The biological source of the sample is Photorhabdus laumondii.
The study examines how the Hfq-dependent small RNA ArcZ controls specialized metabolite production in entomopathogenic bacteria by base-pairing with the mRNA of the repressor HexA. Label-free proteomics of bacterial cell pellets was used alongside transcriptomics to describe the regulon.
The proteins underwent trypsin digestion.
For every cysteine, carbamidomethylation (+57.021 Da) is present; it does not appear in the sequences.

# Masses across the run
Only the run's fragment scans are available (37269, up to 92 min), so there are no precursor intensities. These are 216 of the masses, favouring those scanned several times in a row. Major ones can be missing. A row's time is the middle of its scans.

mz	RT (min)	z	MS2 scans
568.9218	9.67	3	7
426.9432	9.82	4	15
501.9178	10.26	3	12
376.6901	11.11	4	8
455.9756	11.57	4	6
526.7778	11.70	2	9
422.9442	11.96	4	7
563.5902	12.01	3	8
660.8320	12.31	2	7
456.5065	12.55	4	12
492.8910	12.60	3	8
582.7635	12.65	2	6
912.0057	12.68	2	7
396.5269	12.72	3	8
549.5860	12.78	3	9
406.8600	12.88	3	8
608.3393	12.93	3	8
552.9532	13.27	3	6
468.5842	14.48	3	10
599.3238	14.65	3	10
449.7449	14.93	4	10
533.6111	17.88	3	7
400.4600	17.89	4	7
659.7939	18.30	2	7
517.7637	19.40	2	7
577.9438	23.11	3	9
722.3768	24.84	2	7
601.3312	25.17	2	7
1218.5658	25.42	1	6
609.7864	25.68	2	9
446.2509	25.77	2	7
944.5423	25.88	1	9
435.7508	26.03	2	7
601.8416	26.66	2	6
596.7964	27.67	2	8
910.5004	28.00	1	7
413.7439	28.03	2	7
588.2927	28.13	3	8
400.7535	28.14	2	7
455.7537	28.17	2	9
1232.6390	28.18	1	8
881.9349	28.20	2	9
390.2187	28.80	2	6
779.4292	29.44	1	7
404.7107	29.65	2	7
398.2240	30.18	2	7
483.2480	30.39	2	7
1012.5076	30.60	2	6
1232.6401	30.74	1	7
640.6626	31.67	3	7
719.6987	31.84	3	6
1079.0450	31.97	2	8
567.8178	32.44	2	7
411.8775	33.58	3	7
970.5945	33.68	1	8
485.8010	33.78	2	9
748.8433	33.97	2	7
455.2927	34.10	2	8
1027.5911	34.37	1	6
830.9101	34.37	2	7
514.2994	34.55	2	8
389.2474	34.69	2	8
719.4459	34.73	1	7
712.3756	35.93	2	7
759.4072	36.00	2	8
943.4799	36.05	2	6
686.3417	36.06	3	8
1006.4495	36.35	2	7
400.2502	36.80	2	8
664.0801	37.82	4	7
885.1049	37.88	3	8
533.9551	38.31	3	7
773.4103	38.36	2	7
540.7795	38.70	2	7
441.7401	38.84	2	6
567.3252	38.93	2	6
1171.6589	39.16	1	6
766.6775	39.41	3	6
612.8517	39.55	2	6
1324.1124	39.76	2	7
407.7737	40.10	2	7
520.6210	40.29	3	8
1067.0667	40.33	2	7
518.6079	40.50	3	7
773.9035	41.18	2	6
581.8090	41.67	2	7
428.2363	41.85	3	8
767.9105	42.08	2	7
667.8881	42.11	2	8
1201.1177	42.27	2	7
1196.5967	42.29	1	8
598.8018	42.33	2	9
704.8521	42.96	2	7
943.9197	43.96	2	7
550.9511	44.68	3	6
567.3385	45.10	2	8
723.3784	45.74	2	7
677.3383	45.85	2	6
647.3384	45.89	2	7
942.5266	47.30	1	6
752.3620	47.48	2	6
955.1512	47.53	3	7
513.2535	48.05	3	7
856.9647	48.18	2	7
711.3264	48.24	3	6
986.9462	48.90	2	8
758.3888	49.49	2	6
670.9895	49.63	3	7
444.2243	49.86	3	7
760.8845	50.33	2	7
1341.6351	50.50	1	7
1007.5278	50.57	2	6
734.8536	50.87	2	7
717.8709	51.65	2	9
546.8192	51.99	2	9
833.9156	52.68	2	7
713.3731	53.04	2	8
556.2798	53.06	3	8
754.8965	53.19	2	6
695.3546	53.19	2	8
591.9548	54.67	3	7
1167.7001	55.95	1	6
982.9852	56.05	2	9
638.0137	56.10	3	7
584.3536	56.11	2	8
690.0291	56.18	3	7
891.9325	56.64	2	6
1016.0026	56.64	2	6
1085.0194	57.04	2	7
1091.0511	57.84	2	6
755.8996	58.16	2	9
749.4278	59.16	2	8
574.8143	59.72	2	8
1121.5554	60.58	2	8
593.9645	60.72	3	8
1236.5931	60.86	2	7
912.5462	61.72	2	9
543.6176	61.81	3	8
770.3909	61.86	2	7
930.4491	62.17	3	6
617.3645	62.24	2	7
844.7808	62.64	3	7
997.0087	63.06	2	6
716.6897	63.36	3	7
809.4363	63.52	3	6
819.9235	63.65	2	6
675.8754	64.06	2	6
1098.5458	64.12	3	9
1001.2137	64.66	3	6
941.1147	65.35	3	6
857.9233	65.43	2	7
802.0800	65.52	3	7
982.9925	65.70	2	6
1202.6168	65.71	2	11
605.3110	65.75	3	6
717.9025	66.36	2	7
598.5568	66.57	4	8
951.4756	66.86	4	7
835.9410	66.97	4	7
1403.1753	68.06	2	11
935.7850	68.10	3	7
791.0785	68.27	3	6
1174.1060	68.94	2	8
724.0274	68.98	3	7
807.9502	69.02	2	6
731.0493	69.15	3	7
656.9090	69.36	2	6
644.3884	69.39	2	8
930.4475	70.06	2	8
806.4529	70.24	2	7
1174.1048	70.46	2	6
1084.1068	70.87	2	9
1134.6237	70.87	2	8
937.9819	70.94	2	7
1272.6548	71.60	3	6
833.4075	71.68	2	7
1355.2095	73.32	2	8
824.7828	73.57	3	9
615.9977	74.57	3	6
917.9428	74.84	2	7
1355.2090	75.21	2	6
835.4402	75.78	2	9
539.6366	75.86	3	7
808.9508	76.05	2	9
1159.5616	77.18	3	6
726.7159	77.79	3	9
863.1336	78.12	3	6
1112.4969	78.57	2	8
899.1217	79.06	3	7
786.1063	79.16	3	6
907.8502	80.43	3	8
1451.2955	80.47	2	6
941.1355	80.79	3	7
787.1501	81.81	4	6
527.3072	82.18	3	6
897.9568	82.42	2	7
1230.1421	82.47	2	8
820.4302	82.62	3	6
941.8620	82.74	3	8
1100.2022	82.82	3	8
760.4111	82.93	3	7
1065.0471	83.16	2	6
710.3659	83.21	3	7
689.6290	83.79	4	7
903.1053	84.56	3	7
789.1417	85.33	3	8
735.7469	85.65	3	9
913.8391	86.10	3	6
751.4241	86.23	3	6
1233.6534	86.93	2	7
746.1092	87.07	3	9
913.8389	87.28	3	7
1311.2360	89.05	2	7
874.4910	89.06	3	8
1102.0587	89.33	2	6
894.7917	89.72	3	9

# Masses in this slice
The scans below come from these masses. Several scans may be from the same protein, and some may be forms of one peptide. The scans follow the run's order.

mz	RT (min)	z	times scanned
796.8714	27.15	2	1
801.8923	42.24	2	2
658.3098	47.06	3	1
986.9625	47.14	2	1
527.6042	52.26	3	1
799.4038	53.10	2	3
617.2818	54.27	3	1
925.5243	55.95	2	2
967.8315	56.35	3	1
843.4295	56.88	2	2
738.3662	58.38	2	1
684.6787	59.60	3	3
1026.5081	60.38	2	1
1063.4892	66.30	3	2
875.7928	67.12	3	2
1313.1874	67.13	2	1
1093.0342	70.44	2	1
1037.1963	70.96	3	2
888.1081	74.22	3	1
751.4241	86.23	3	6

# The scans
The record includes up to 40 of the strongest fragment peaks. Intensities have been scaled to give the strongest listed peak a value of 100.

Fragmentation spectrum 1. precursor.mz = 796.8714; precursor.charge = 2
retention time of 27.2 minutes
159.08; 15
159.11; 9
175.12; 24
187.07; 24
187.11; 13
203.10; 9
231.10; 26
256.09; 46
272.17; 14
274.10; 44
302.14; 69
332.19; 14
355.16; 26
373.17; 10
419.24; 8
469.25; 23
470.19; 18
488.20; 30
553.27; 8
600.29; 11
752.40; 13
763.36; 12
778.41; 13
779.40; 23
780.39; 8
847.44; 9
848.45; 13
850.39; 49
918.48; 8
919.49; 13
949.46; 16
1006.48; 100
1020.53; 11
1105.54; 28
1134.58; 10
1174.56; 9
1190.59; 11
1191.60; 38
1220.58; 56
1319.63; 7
Peptide: DASVDVGVSYMHGQK
Estimated probability: 0.99
Assigned peaks: {"y3+": 332.19, "y4+": 469.25, "y5+": 600.29, "y6+": 763.36, "y7+": 850.39, "y8+": 949.46, "y9+": 1006.48, "y10+": 1105.54, "y10++": 553.27, "y11+": 1220.58, "b2+": 187.07, "b3+": 274.10, "b4+": 373.17, "b5+": 488.20, "b3-H2O+": 256.09, "b4-H2O+": 355.16, "b5-H2O+": 470.19, "a2+": 159.08, "int. SV-CO": 159.11, "int. SV": 187.11}
Probably mixed in: TEAVGNTASQAAAFPR, charge 2, m/z 795.90; its peaks: y1+ 175.12, b2+ 231.10, y2+ 272.17, b3+ 302.14, y3+ 419.24, y8+ 847.44, y9+ 918.48, y12+ 1190.59, b14+ 1319.63

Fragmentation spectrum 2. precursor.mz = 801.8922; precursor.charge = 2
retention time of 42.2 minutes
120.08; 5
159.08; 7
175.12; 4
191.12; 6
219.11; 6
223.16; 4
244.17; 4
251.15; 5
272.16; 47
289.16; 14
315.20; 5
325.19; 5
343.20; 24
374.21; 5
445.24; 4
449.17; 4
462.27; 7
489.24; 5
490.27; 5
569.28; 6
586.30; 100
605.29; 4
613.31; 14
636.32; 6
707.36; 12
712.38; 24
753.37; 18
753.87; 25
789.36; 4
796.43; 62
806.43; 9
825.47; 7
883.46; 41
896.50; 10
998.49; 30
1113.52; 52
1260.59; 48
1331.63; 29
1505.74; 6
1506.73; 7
Peptide: TGIAFDDSPIPAENR
Estimated probability: 0.99
Assigned peaks: {"y1+": 175.12, "y2+": 289.16, "y4+": 489.24, "y5+": 586.30, "y7+": 796.43, "y8+": 883.46, "y9+": 998.49, "y10+": 1113.52, "y11+": 1260.59, "y12+": 1331.63, "b2+": 159.08, "b3+": 272.16, "b4+": 343.20, "b5+": 490.27, "b6+": 605.29, "b4-H2O+": 325.19, "a3+": 244.17, "a4+": 315.20, "a5+": 462.27, "int. AF-CO": 191.12, "int. AF": 219.11, "int. AFDD": 449.17, "Imm-F": 120.08}

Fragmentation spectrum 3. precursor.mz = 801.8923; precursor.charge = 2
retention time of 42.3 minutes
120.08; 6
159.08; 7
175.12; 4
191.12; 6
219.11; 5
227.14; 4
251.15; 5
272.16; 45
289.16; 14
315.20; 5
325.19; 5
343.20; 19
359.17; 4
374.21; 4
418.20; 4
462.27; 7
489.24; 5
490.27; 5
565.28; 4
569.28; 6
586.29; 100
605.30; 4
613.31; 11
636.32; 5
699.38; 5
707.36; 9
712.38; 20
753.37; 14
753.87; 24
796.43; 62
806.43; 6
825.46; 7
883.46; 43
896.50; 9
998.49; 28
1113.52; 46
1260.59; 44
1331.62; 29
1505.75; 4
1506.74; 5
Same precursor as scan 2 and at about the same time. The peaks in common include scan 2's y4+, y5+, y7+, y8+, y9+, y10+, y11+ and y12+.
Peptide: TGIAFDDSPIPAENR
Estimated probability: 0.99
Assigned peaks: {"y1+": 175.12, "y2+": 289.16, "y3+": 418.20, "y4+": 489.24, "y5+": 586.29, "y6+": 699.38, "y7+": 796.43, "y8+": 883.46, "y9+": 998.49, "y10+": 1113.52, "y11+": 1260.59, "y12+": 1331.62, "b2+": 159.08, "b3+": 272.16, "b4+": 343.20, "b5+": 490.27, "b6+": 605.30, "b4-H2O+": 325.19, "a4+": 315.20, "a5+": 462.27, "int. AF-CO": 191.12, "int. AF": 219.11, "Imm-F": 120.08}

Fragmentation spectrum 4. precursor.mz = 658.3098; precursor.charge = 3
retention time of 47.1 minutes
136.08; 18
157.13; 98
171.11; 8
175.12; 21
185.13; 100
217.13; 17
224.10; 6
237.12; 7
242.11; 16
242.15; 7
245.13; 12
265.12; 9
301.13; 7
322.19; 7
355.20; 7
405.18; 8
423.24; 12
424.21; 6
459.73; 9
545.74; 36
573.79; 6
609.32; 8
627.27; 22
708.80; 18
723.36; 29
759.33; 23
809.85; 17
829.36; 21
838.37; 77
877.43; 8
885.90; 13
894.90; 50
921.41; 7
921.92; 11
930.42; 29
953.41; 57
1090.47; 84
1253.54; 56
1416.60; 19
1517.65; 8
Peptide: IALGTTYYHDDNWTFR
Estimated probability: 0.99
Assigned peaks: {"y1+": 175.12, "y2+": 322.19, "y3+": 423.24, "y4+": 609.32, "y5+": 723.36, "y7+": 953.41, "y8+": 1090.47, "y8++": 545.74, "y9+": 1253.54, "y9++": 627.27, "y10+": 1416.60, "y10++": 708.80, "y11+": 1517.65, "y11++": 759.33, "y12++": 809.85, "y14++": 894.90, "y15++": 930.42, "b2+": 185.13, "y13-H2O++": 829.36, "y14-H2O++": 885.90, "y15-H2O++": 921.41, "y15-NH3++": 921.92, "a2+": 157.13, "int. LG": 171.11, "int. TY-CO": 237.12, "int. ALG": 242.15, "int. TY": 265.12, "int. YH": 301.13, "Imm-Y": 136.08}

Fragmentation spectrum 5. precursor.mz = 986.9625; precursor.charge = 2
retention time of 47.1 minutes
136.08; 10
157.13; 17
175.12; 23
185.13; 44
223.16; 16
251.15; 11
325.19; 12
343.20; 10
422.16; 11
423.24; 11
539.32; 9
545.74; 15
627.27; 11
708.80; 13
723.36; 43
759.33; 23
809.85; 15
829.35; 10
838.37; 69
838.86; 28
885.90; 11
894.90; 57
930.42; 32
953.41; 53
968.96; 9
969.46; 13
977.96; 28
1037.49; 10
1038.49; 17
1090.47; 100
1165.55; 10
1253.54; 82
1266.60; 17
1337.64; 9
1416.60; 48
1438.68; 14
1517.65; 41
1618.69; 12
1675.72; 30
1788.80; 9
Same neutral mass as scan 4, in a different charge state and at about the same time. The peaks in common include that scan's y9++, y10+, y10++, y11+, y11++, y12++, y14++ and y15++.
Peptide: IALGTTYYHDDNWTFR
Estimated probability: 0.99
Assigned peaks: {"y1+": 175.12, "y3+": 423.24, "y5+": 723.36, "y7+": 953.41, "y8+": 1090.47, "y8++": 545.74, "y9+": 1253.54, "y9++": 627.27, "y10+": 1416.60, "y10++": 708.80, "y11+": 1517.65, "y11++": 759.33, "y12+": 1618.69, "y12++": 809.85, "y13+": 1675.72, "y14+": 1788.80, "y14++": 894.90, "y15++": 930.42, "b2+": 185.13, "y13-H2O++": 829.35, "y14-H2O++": 885.90, "b6-H2O+": 539.32, "a2+": 157.13, "prec-H2O++": 977.96, "int. ALGT": 343.20, "Imm-Y": 136.08}

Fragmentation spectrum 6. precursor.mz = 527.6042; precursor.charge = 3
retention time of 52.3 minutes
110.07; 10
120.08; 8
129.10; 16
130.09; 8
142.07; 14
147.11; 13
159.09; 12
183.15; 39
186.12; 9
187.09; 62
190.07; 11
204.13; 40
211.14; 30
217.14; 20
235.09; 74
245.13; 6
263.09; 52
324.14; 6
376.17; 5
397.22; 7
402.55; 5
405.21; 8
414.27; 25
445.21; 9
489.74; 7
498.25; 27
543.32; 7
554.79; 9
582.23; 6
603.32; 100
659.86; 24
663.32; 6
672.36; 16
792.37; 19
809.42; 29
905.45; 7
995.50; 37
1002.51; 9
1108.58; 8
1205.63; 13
Peptide: MMLPIWHEEPIGK
Estimated probability: 0.99
Assigned peaks: {"y1+": 147.11, "y2+": 204.13, "y4+": 414.27, "y5+": 543.32, "y6+": 672.36, "y7+": 809.42, "y7++": 405.21, "y8+": 995.50, "y8++": 498.25, "y9+": 1108.58, "y9++": 554.79, "y10+": 1205.63, "y10++": 603.32, "y10+++": 402.55, "y11++": 659.86, "b2+": 263.09, "b3+": 376.17, "y1-H2O+": 129.10, "y1-NH3+": 130.09, "y2-H2O+": 186.12, "y8-NH3++": 489.74, "a2+": 235.09, "int. LP-CO": 183.15, "int. LP": 211.14, "int. ML-CO": 217.14, "int. ML": 245.13, "int. WH": 324.14, "int. PIW": 397.22, "int. WHEE": 582.23, "int. PIWHE": 663.32, "int. PIWHEE": 792.37, "Imm-H": 110.07, "Imm-W": 159.09}

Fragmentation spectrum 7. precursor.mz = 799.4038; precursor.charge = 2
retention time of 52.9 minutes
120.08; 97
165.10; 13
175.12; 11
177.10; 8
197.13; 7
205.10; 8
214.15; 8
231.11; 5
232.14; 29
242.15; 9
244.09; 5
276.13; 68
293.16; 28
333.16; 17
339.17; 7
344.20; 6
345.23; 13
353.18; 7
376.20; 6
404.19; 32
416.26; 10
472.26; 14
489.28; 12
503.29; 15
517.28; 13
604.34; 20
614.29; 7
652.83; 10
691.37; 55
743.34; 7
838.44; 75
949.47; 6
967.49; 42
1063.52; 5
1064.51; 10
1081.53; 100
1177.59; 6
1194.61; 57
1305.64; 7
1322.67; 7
Peptide: AGFQLNEFSTSALGR
Estimated probability: 0.99
Assigned peaks: {"y1+": 175.12, "y2+": 232.14, "y3+": 345.23, "y4+": 416.26, "y5+": 503.29, "y6+": 604.34, "y7+": 691.37, "y8+": 838.44, "y9+": 967.49, "y10+": 1081.53, "y11+": 1194.61, "y12+": 1322.67, "b3+": 276.13, "b4+": 404.19, "b5+": 517.28, "y9-H2O+": 949.47, "y10-H2O+": 1063.52, "y10-NH3+": 1064.51, "y11-NH3+": 1177.59, "y12-NH3+": 1305.64, "y12-H2O++": 652.83, "b6-NH3+": 614.29, "b7-NH3+": 743.34, "a4+": 376.20, "a5+": 489.28, "int. GF-CO": 177.10, "int. GF": 205.10, "int. QL-CO": 214.15, "int. QL": 242.15, "int. NE": 244.09, "int. GFQ": 333.16, "Imm-F": 120.08}

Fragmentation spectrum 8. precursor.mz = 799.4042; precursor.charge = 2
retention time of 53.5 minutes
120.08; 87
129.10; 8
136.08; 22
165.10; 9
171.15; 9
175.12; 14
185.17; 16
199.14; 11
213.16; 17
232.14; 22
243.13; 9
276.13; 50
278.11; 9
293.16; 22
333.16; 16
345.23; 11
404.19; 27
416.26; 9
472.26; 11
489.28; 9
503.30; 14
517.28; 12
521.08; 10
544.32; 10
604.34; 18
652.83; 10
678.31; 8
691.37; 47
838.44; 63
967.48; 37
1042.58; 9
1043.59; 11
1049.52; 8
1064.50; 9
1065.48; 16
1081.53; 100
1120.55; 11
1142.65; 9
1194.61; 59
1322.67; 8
The same precursor as scan 7. Recurring here: scan 7's y5+, y6+, y7+, y8+, y9+, y10+, y11+ and y12+.
Peptide: AGFQLNEFSTSALGR
Estimated probability: 0.99
Assigned peaks: {"y1+": 175.12, "y2+": 232.14, "y3+": 345.23, "y4+": 416.26, "y5+": 503.30, "y6+": 604.34, "y7+": 691.37, "y8+": 838.44, "y9+": 967.48, "y10+": 1081.53, "y11+": 1194.61, "y12+": 1322.67, "b3+": 276.13, "b4+": 404.19, "b5+": 517.28, "y10-NH3+": 1064.50, "y12-H2O++": 652.83, "a5+": 489.28, "int. GFQ": 333.16, "Imm-F": 120.08}

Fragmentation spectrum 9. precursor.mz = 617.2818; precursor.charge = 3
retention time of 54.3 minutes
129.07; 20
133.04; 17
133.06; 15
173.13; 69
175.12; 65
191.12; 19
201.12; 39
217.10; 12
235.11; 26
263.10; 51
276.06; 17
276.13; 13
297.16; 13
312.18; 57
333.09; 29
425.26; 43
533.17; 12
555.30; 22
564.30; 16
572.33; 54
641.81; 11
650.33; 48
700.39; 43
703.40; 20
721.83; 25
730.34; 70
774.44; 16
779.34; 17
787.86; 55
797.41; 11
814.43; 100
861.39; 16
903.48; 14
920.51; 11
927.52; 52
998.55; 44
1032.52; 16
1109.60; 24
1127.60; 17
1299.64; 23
Peptide: GAFDCGDEALNQFLHR
Estimated probability: 0.99
Assigned peaks: {"y1+": 175.12, "y2+": 312.18, "y3+": 425.26, "y4+": 572.33, "y5+": 700.39, "y6+": 814.43, "y7+": 927.52, "y8+": 998.55, "y9+": 1127.60, "y9++": 564.30, "y11+": 1299.64, "y11++": 650.33, "y12++": 730.34, "y13++": 787.86, "y14++": 861.39, "b2+": 129.07, "b3+": 276.13, "y4-NH3+": 555.30, "y6-NH3+": 797.41, "y11-NH3++": 641.81, "y12-NH3++": 721.83, "y13-NH3++": 779.34, "int. FD-CO": 235.11, "int. FD": 263.10, "int. DC": 276.06, "int. DCG": 333.09, "Imm-C(cam)": 133.04}

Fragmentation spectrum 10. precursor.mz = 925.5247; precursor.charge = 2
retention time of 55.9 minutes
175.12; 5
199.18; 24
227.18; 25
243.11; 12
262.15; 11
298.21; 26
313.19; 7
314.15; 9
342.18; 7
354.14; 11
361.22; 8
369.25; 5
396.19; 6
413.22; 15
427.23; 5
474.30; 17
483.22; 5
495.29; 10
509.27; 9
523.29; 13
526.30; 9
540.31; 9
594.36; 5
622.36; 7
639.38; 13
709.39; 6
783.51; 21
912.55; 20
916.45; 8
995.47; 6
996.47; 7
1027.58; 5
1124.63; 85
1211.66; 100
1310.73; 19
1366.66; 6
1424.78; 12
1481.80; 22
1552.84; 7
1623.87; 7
Peptide: IIAAGNVSPDEPLVLVSR
Estimated probability: 0.99
Assigned peaks: {"y1+": 175.12, "y2+": 262.15, "y3+": 361.22, "y4+": 474.30, "y7+": 783.51, "y8+": 912.55, "y9+": 1027.58, "y10+": 1124.63, "y11+": 1211.66, "y12+": 1310.73, "y13+": 1424.78, "y14+": 1481.80, "y15+": 1552.84, "y16+": 1623.87, "b2+": 227.18, "b3+": 298.21, "b4+": 369.25, "b6+": 540.31, "b7+": 639.38, "b6-NH3+": 523.29, "b7-NH3+": 622.36, "b8-NH3+": 709.39, "a2+": 199.18, "int. AGN": 243.11, "int. IAAG": 313.19, "int. AAGN": 314.15, "int. AGNV": 342.18}

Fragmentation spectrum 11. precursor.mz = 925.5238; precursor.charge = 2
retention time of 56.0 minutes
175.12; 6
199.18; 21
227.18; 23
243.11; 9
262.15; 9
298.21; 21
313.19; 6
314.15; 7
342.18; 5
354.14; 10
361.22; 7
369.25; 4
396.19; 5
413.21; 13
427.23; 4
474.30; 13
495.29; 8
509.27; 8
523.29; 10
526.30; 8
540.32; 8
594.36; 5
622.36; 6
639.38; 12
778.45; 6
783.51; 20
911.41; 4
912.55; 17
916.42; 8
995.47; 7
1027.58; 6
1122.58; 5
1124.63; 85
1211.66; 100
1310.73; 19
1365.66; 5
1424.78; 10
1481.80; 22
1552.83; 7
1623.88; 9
Same precursor as scan 10 and at about the same time. The peaks in common include scan 10's y9+, y10+, y11+, y12+, y13+, y14+, y15+ and y16+.
Peptide: IIAAGNVSPDEPLVLVSR
Estimated probability: 0.99
Assigned peaks: {"y1+": 175.12, "y2+": 262.15, "y3+": 361.22, "y4+": 474.30, "y7+": 783.51, "y8+": 912.55, "y9+": 1027.58, "y10+": 1124.63, "y11+": 1211.66, "y12+": 1310.73, "y13+": 1424.78, "y14+": 1481.80, "y15+": 1552.83, "y16+": 1623.88, "b2+": 227.18, "b3+": 298.21, "b4+": 369.25, "b6+": 540.32, "b7+": 639.38, "b6-NH3+": 523.29, "b7-NH3+": 622.36, "a2+": 199.18, "int. AGN": 243.11, "int. IAAG": 313.19, "int. AAGN": 314.15, "int. AGNV": 342.18}

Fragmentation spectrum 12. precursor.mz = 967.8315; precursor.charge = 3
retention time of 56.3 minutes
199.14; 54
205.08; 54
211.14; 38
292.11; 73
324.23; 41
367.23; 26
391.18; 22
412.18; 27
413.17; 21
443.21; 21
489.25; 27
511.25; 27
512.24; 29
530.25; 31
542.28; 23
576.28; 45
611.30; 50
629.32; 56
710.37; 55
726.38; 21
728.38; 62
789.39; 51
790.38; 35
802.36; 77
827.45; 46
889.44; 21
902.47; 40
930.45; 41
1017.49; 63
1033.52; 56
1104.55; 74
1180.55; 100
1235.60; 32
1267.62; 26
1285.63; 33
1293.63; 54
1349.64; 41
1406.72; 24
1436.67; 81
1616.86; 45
Peptide: none found
Part of the spectrum fits: GITNLSNMAMINVSGPGMK, charge 2, m/z 967.98; its peaks: y5+ 489.25, y6+ 576.28, y8+ 789.39, y9+ 902.47, y10+ 1033.52, y11+ 1104.55, y12+ 1235.60, y13+ 1349.64, y14+ 1436.67

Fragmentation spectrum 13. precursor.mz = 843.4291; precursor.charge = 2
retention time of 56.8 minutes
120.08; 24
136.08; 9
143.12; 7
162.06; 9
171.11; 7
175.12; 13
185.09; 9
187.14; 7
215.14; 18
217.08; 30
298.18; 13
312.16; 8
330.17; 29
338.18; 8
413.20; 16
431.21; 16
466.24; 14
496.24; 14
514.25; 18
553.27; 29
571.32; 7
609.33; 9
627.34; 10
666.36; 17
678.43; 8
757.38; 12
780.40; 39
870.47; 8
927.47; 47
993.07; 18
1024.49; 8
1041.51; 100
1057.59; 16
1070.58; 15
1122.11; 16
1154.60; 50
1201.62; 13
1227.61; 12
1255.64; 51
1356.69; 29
Peptide: TDLTTLNFNLSGAYR
Estimated probability: 0.99
Assigned peaks: {"y1+": 175.12, "y2+": 338.18, "y4+": 466.24, "y5+": 553.27, "y6+": 666.36, "y7+": 780.40, "y8+": 927.47, "y9+": 1041.51, "y10+": 1154.60, "y11+": 1255.64, "y12+": 1356.69, "b2+": 217.08, "b3+": 330.17, "b4+": 431.21, "y9-NH3+": 1024.49, "b3-H2O+": 312.16, "b4-H2O+": 413.20, "b5-H2O+": 514.25, "b6-H2O+": 627.34, "int. LT-CO": 187.14, "int. LT": 215.14, "Imm-F": 120.08, "Imm-Y": 136.08}

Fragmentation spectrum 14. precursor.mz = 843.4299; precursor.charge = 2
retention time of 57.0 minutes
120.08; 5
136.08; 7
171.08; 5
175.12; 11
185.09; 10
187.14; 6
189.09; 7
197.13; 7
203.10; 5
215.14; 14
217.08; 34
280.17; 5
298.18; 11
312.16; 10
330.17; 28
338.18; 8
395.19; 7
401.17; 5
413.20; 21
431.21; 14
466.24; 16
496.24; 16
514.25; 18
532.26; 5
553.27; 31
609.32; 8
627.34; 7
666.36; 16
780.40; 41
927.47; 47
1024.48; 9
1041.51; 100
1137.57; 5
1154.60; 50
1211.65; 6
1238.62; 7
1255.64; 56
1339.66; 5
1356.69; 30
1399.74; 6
Same precursor as scan 13 and at about the same time. The peaks in common include scan 13's y5+, y6+, y7+, y8+, y9+, y10+, y11+ and y12+.
Peptide: TDLTTLNFNLSGAYR
Estimated probability: 0.99
Assigned peaks: {"y1+": 175.12, "y2+": 338.18, "y4+": 466.24, "y5+": 553.27, "y6+": 666.36, "y7+": 780.40, "y8+": 927.47, "y9+": 1041.51, "y10+": 1154.60, "y11+": 1255.64, "y12+": 1356.69, "b2+": 217.08, "b3+": 330.17, "b4+": 431.21, "b5+": 532.26, "y9-NH3+": 1024.48, "y10-NH3+": 1137.57, "y11-NH3+": 1238.62, "y12-NH3+": 1339.66, "b3-H2O+": 312.16, "b4-H2O+": 413.20, "b5-H2O+": 514.25, "b6-H2O+": 627.34, "a2+": 189.09, "int. TT-H2O": 185.09, "int. LT-CO": 187.14, "int. LT-H2O": 197.13, "int. TT": 203.10, "int. LT": 215.14, "Imm-F": 120.08, "Imm-Y": 136.08}

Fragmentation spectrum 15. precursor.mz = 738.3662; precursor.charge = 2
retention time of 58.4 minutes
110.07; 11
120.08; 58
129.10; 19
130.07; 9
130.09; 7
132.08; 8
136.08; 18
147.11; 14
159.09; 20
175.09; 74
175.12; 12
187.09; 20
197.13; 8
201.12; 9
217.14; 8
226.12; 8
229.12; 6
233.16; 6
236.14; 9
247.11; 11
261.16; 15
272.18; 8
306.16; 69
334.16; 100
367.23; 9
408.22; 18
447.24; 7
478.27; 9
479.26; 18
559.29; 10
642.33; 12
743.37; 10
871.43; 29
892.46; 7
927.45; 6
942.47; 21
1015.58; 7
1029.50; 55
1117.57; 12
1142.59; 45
Peptide: FWLSAGATYAFNK
Estimated probability: 0.90
Assigned peaks: {"y1+": 147.11, "y2+": 261.16, "y3+": 408.22, "y4+": 479.26, "y5+": 642.33, "y6+": 743.37, "y8+": 871.43, "y9+": 942.47, "y10+": 1029.50, "y11+": 1142.59, "b2+": 334.16, "b3+": 447.24, "y1-H2O+": 129.10, "y1-NH3+": 130.09, "a2+": 306.16, "int. LS": 201.12, "Imm-F": 120.08, "Imm-Y": 136.08, "Imm-W": 159.09}

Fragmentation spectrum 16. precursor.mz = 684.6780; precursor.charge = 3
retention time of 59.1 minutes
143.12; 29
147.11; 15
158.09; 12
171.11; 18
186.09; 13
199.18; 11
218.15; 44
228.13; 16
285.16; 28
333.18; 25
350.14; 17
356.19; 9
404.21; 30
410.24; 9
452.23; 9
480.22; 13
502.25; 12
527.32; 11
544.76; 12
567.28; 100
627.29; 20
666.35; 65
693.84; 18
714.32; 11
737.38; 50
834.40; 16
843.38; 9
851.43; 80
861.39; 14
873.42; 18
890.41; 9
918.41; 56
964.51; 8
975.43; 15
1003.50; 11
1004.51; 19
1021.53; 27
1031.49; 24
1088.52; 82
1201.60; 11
Peptide: LNDHFSFGLGLNAVYADAK
Estimated probability: 0.99
Assigned peaks: {"y1+": 147.11, "y2+": 218.15, "y3+": 333.18, "y4+": 404.21, "y5+": 567.28, "y6+": 666.35, "y7+": 737.38, "y8+": 851.43, "y9+": 964.51, "y10+": 1021.53, "b2+": 228.13, "b4+": 480.22, "b5+": 627.29, "b6+": 714.32, "b7+": 861.39, "b8+": 918.41, "b9+": 1031.49, "b10+": 1088.52, "b10++": 544.76, "b11+": 1201.60, "b13++": 693.84, "y8-NH3+": 834.40, "y10-NH3+": 1004.51, "b7-H2O+": 843.38, "a4+": 452.23, "a8+": 890.41, "a9+": 1003.50, "int. GL-CO": 143.12, "int. NA-CO": 158.09, "int. GL": 171.11, "int. NA": 186.09, "int. GLN": 285.16, "int. YAD": 350.14, "int. GLNA": 356.19}

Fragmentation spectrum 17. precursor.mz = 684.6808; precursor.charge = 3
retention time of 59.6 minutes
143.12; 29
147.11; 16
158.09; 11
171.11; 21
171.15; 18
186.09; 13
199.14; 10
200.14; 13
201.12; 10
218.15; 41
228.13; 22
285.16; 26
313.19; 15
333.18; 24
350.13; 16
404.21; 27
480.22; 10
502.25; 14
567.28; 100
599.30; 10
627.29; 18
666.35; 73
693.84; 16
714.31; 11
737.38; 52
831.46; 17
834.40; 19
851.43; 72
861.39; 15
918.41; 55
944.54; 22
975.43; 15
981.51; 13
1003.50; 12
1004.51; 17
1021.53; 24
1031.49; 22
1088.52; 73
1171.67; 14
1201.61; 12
The same precursor as scan 16 and at about the same time. Recurring here: that scan's y2+, y3+, y4+, y5+, y6+, y7+, y8+ and y10+.
Peptide: LNDHFSFGLGLNAVYADAK
Estimated probability: 0.99
Assigned peaks: {"y1+": 147.11, "y2+": 218.15, "y3+": 333.18, "y4+": 404.21, "y5+": 567.28, "y6+": 666.35, "y7+": 737.38, "y8+": 851.43, "y10+": 1021.53, "b2+": 228.13, "b4+": 480.22, "b5+": 627.29, "b7+": 861.39, "b8+": 918.41, "b9+": 1031.49, "b10+": 1088.52, "b11+": 1201.61, "b13++": 693.84, "y2-NH3+": 201.12, "y8-NH3+": 834.40, "y10-NH3+": 1004.51, "a2+": 200.14, "a5+": 599.30, "a9+": 1003.50, "int. GL-CO": 143.12, "int. NA-CO": 158.09, "int. GL": 171.11, "int. NA": 186.09, "int. GLN": 285.16, "int. YAD": 350.13}

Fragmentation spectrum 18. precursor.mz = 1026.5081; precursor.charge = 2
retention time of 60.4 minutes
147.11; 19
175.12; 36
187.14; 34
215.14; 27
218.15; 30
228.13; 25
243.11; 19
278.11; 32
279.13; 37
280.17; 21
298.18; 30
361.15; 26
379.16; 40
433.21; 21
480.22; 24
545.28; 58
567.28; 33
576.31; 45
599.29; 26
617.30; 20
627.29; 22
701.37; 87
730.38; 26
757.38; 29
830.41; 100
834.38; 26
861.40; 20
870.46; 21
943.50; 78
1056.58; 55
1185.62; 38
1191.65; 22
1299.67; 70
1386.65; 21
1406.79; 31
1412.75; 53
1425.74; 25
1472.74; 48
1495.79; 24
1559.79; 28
The same neutral mass as scan 16, in a different charge state. Recurring here: that scan's b2+, b4+, b5+, b7+, y1+, y2+ and y5+.
Peptide: LNDHFSFGLGLNAVYADAK
Estimated probability: 0.90
Assigned peaks: {"y1+": 147.11, "y2+": 218.15, "y5+": 567.28, "y12+": 1191.65, "y14+": 1425.74, "b2+": 228.13, "b4+": 480.22, "b5+": 627.29, "b7+": 861.40, "b13+": 1386.65, "a5+": 599.29}
Probably mixed in: YNTLM(ox)LNELIEGVNQQR, charge 2, m/z 1026.01; its peaks: y1+ 175.12, b2+ 278.11, b3+ 379.16, y4+ 545.28, y6+ 701.37, y7+ 830.41, y8+ 943.50, y9+ 1056.58, y10+ 1185.62, y11+ 1299.67, y12+ 1412.75, y13+ 1559.79

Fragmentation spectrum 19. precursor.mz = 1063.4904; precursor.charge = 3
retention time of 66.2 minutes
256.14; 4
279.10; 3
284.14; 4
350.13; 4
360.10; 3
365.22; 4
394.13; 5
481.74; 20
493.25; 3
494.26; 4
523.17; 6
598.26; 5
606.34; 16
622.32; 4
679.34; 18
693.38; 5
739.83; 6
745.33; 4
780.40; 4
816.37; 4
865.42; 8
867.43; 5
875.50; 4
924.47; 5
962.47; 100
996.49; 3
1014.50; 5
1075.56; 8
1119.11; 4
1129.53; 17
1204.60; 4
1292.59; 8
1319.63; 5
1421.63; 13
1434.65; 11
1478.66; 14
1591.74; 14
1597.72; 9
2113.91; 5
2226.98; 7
Peptide: HLQNISSSFDYEGLYDDEIPWGGAEFAK
Estimated probability: 0.99
Assigned peaks: {"y3+": 365.22, "y4+": 494.26, "y6+": 622.32, "y7+": 679.34, "y8+": 865.42, "y9+": 962.47, "y9++": 481.74, "y10+": 1075.56, "y11+": 1204.60, "y12+": 1319.63, "y13+": 1434.65, "y14+": 1597.72, "b4+": 493.25, "b5+": 606.34, "b7+": 780.40, "b8+": 867.43, "b9+": 1014.50, "b10+": 1129.53, "b11+": 1292.59, "b12+": 1421.63, "b13+": 1478.66, "b13++": 739.83, "b14+": 1591.74, "b18+": 2113.91, "b19+": 2226.98, "b9-H2O+": 996.49, "int. PW-CO": 256.14, "int. DY": 279.10, "int. PW": 284.14, "int. SFD": 350.13, "int. DDE": 360.10, "int. YDD": 394.13, "int. YDDE": 523.17, "int. PWGGAE": 598.26}

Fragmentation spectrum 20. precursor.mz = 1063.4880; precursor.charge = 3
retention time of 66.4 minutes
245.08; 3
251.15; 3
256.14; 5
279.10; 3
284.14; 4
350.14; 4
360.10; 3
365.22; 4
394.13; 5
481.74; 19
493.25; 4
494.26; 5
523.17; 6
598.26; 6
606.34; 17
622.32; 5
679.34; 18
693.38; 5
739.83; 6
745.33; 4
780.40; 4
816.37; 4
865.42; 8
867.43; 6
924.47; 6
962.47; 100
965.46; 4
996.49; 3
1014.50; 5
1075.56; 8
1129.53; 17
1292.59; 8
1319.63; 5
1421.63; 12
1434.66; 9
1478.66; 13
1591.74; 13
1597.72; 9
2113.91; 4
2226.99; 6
Same precursor as scan 19 and at about the same time. The peaks in common include scan 19's y7+, y8+, y9+, y9++, y10+, y12+, y13+ and y14+.
Peptide: HLQNISSSFDYEGLYDDEIPWGGAEFAK
Estimated probability: 0.99
Assigned peaks: {"y3+": 365.22, "y4+": 494.26, "y6+": 622.32, "y7+": 679.34, "y8+": 865.42, "y9+": 962.47, "y9++": 481.74, "y10+": 1075.56, "y12+": 1319.63, "y13+": 1434.66, "y14+": 1597.72, "b2+": 251.15, "b4+": 493.25, "b5+": 606.34, "b6+": 693.38, "b7+": 780.40, "b8+": 867.43, "b9+": 1014.50, "b10+": 1129.53, "b11+": 1292.59, "b12+": 1421.63, "b13+": 1478.66, "b13++": 739.83, "b14+": 1591.74, "b18+": 2113.91, "b19+": 2226.99, "b9-H2O+": 996.49, "int. DE": 245.08, "int. PW-CO": 256.14, "int. DY": 279.10, "int. PW": 284.14, "int. SFD": 350.14, "int. DDE": 360.10, "int. YDD": 394.13, "int. YDDE": 523.17, "int. PWGGAE": 598.26}

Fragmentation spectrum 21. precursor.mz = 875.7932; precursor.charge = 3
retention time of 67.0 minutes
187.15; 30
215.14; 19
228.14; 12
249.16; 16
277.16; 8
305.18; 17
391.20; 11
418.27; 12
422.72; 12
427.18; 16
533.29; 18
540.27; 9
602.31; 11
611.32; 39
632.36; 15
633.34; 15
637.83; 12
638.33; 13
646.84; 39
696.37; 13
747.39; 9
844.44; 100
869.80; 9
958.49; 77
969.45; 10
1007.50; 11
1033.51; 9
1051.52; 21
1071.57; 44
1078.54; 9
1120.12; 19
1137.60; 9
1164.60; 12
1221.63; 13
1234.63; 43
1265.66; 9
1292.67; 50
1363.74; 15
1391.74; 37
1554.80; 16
Peptide: TLFDRPSFSIGAVYINPDVDITGK
Estimated probability: 0.99
Assigned peaks: {"y3+": 305.18, "y4+": 418.27, "y5+": 533.29, "y6+": 632.36, "y7+": 747.39, "y8+": 844.44, "y8++": 422.72, "y9+": 958.49, "y10+": 1071.57, "y11+": 1234.63, "b5+": 633.34, "b9+": 1051.52, "b10+": 1164.60, "b11+": 1221.63, "b11++": 611.32, "b12+": 1292.67, "b12++": 646.84, "b13+": 1391.74, "b13++": 696.37, "b14+": 1554.80, "b9-H2O+": 1033.51, "b11-H2O++": 602.31, "b12-H2O++": 637.83, "a13+": 1363.74, "int. IT-CO": 187.15, "int. IT": 215.14, "int. IN": 228.14, "int. YI-CO": 249.16, "int. YI": 277.16, "int. YIN": 391.20, "int. PDVD": 427.18, "int. PDVDI": 540.27, "b12-H2O++ M+1": 638.33}

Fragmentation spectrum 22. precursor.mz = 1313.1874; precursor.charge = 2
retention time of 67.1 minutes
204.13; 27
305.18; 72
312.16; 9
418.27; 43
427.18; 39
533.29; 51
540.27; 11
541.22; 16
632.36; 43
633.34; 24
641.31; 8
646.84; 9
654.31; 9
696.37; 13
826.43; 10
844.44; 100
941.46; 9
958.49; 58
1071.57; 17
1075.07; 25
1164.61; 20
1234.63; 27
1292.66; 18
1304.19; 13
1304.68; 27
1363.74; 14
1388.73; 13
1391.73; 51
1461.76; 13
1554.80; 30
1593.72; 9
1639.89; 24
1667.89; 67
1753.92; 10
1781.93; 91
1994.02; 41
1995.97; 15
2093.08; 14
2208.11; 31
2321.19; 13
Same neutral mass as scan 21, at another charge and at about the same time. The peaks in common include scan 21's y3+, y4+, y5+, y6+, y8+, y9+, y10+ and y11+.
Peptide: TLFDRPSFSIGAVYINPDVDITGK
Estimated probability: 0.99
Assigned peaks: {"y2+": 204.13, "y3+": 305.18, "y4+": 418.27, "y5+": 533.29, "y6+": 632.36, "y8+": 844.44, "y9+": 958.49, "y10+": 1071.57, "y11+": 1234.63, "y14+": 1461.76, "y20++": 1075.07, "b5+": 633.34, "b10+": 1164.61, "b12+": 1292.66, "b12++": 646.84, "b13+": 1391.73, "b13++": 696.37, "b14+": 1554.80, "b15+": 1667.89, "b16+": 1781.93, "b18+": 1994.02, "b19+": 2093.08, "b20+": 2208.11, "b21+": 2321.19, "y8-H2O+": 826.43, "y9-NH3+": 941.46, "a13+": 1363.74, "a15+": 1639.89, "a16+": 1753.92, "prec-H2O++": 1304.19, "prec-NH3++": 1304.68, "int. PDV": 312.16, "int. PDVD": 427.18, "int. PDVDI": 540.27, "int. PDVDIT": 641.31}

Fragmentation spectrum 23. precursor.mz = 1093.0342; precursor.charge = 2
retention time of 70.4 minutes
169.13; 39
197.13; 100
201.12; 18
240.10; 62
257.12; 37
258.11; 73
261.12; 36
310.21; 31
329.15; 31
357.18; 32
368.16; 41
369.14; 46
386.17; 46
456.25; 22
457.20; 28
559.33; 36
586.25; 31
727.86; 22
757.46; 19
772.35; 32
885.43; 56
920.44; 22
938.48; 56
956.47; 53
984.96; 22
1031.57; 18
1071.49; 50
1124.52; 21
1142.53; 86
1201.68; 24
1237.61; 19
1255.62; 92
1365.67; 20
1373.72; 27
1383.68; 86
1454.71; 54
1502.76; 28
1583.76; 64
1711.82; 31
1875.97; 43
Peptide: EMFVQHLADALQAEQQEVV
Estimated probability: 0.99
Assigned peaks: {"b6+": 772.35, "b7+": 885.43, "b8+": 956.47, "b9+": 1071.49, "b10+": 1142.53, "b11+": 1255.62, "b12+": 1383.68, "b13+": 1454.71, "b13++": 727.86, "b14+": 1583.76, "b15+": 1711.82, "b16++": 920.44, "b17++": 984.96, "y4-H2O+": 456.25, "b10-H2O+": 1124.52, "b11-H2O+": 1237.61, "b12-H2O+": 1365.67, "int. EQ-H2O": 240.10, "int. QQ": 257.12, "int. EQ": 258.11, "int. QAE": 329.15, "int. QEV": 357.18, "int. EQQ-H2O": 368.16, "int. EQQ": 386.17, "int. QAEQ": 457.20}

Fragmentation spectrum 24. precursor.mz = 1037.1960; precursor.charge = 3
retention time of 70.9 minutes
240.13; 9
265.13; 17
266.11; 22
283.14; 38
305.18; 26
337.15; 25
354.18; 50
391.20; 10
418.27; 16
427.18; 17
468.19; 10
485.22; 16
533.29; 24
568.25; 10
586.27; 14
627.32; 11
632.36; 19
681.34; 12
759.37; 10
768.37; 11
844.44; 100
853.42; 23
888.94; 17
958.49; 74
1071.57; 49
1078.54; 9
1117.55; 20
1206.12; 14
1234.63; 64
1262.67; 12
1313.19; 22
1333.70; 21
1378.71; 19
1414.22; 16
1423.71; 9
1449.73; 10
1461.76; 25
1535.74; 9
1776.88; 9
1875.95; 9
Relative to scan 22, the neutral mass is about 484.21 Da heavier. Recurring here: scan 22's y4+, y5+, y6+, y8+, y9+, y10+, y11+ and y14+. Shifted by that mass, divided by the ion's charge: that scan's b5+ to 1117.55 (b10+ here), b12+ to 1776.88 (b17+ here), b12++ to 888.94 (b17++ here), b13+ to 1875.95 (b18+ here).
Peptide: NPAAMTLFDRPSFSIGAVYINPDVDITGK
Estimated probability: 0.99
Assigned peaks: {"y3+": 305.18, "y4+": 418.27, "y5+": 533.29, "y6+": 632.36, "y8+": 844.44, "y9+": 958.49, "y10+": 1071.57, "y11+": 1234.63, "y12+": 1333.70, "y14+": 1461.76, "y22++": 1206.12, "y24++": 1313.19, "y25++": 1378.71, "y26++": 1414.22, "y27++": 1449.73, "b3+": 283.14, "b4+": 354.18, "b5+": 485.22, "b6+": 586.27, "b10+": 1117.55, "b14+": 1535.74, "b14++": 768.37, "b16++": 853.42, "b17+": 1776.88, "b17++": 888.94, "b18+": 1875.95, "b3-H2O+": 265.13, "b3-NH3+": 266.11, "b4-NH3+": 337.15, "b5-NH3+": 468.19, "b6-H2O+": 568.25, "b7-H2O+": 681.34, "b14-H2O++": 759.37, "int. PAA": 240.13, "int. YIN": 391.20, "int. PDVD": 427.18}

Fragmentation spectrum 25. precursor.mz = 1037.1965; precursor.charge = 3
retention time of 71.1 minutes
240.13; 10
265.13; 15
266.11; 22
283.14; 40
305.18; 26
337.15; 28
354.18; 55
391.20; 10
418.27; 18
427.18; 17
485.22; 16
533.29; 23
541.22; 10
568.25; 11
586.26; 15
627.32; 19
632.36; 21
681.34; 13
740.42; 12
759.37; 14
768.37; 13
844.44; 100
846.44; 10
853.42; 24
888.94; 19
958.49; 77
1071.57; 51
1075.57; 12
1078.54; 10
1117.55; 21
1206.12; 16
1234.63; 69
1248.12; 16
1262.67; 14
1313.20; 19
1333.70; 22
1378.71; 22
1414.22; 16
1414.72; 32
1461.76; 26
The same precursor as scan 24 and at about the same time. Recurring here: scan 24's y10+, y11+, y12+, y14+, y22++, y24++, y25++ and y26++.
Peptide: NPAAMTLFDRPSFSIGAVYINPDVDITGK
Estimated probability: 0.99
Assigned peaks: {"y3+": 305.18, "y4+": 418.27, "y5+": 533.29, "y6+": 632.36, "y8+": 844.44, "y9+": 958.49, "y10+": 1071.57, "y11+": 1234.63, "y12+": 1333.70, "y14+": 1461.76, "y22++": 1206.12, "y23++": 1262.67, "y24++": 1313.20, "y25++": 1378.71, "y26++": 1414.22, "b3+": 283.14, "b4+": 354.18, "b5+": 485.22, "b6+": 586.26, "b10+": 1117.55, "b14++": 768.37, "b16++": 853.42, "b17++": 888.94, "b3-H2O+": 265.13, "b3-NH3+": 266.11, "b4-NH3+": 337.15, "b6-H2O+": 568.25, "b7-H2O+": 681.34, "b14-H2O++": 759.37, "int. PAA": 240.13, "int. YIN": 391.20, "int. PDVD": 427.18, "y26++ M+1": 1414.72}

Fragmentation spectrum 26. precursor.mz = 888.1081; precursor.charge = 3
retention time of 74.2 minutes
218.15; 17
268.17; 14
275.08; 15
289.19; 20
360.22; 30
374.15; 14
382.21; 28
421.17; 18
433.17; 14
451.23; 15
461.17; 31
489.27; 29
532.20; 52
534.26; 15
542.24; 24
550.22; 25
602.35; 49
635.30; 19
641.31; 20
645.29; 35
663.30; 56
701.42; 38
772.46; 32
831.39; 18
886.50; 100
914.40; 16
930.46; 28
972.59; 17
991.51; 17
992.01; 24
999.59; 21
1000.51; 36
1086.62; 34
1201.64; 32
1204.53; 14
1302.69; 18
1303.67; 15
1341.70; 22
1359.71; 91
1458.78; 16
Peptide: unidentified
Part of the spectrum fits: ENSFALPAVNCVGTDSINAVLEAAAK, charge 3, m/z 887.78; its peaks: y2+ 218.15, y3+ 289.19, y4+ 360.22, y5+ 489.27, y6+ 602.35, y7+ 701.42, y8+ 772.46, y9+ 886.50, y10+ 999.59, y11+ 1086.62, y12+ 1201.64, y13+ 1302.69, y14+ 1359.71, y15+ 1458.78

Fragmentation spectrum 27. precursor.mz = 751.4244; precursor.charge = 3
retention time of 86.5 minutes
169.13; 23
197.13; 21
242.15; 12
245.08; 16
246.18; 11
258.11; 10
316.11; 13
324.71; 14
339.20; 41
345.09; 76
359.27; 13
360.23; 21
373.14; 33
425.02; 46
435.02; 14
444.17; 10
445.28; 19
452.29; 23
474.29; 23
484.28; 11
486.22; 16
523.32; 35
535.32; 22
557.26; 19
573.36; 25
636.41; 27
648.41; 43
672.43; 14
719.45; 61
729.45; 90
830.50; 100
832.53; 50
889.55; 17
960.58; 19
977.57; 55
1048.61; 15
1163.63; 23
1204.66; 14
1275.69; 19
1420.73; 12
Peptide: no peptide assigned

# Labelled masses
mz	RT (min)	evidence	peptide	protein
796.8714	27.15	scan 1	DASVDVGVSYMHGQK	fadL
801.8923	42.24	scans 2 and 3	TGIAFDDSPIPAENR	fadL
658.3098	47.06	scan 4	IALGTTYYHDDNWTFR	fadL
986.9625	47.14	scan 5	IALGTTYYHDDNWTFR	fadL
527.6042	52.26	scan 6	MMLPIWHEEPIGK	N-acetyltransferase (A0A6L9JMG1)
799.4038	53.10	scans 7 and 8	AGFQLNEFSTSALGR	fadL
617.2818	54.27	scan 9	GAFDCGDEALNQFLHR	N-acetyltransferase (A0A6L9JMG1)
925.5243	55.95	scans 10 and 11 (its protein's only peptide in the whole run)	IIAAGNVSPDEPLVLVSR	6-N-hydroxylaminopurine resistance protein (A0A6L9JNG6) (rests on one peptide)
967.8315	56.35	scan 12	unknown	-
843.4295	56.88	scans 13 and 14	TDLTTLNFNLSGAYR	fadL
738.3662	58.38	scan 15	FWLSAGATYAFNK	fadL
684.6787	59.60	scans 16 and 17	LNDHFSFGLGLNAVYADAK	fadL
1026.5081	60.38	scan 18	LNDHFSFGLGLNAVYADAK	fadL
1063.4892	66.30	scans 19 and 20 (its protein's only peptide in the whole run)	HLQNISSSFDYEGLYDDEIPWGGAEFAK	PAS domain-containing protein (A0A6L9JJB8) (rests on one peptide)
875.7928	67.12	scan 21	TLFDRPSFSIGAVYINPDVDITGK	fadL
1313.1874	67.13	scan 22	TLFDRPSFSIGAVYINPDVDITGK	fadL
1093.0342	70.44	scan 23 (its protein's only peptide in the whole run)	EMFVQHLADALQAEQQEVV	Sirohydrochlorin cobaltochelatase (A0A6L9JNK1) (rests on one peptide)
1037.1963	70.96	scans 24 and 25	NPAAMTLFDRPSFSIGAVYINPDVDITGK	fadL
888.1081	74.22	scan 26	unknown	-
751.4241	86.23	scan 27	unknown	-

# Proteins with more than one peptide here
- Scans 1, 2, 3, 4, 5, 7, 8, 13, 14, 15, 16, 17, 18, 21, 22, 24 and 25: 9 peptides of Long-chain fatty acid transport protein (fadL, A0A6L9JTP2). These scans cover residues 26-40, 58-86, 147-180, 344-374 and 384-411 of its 445 residues.
- Scans 6 and 9: 2 peptides of N-acetyltransferase (GPY51_09390, A0A6L9JMG1). These scans cover residues 1-13 and 18-33 of its 174 residues.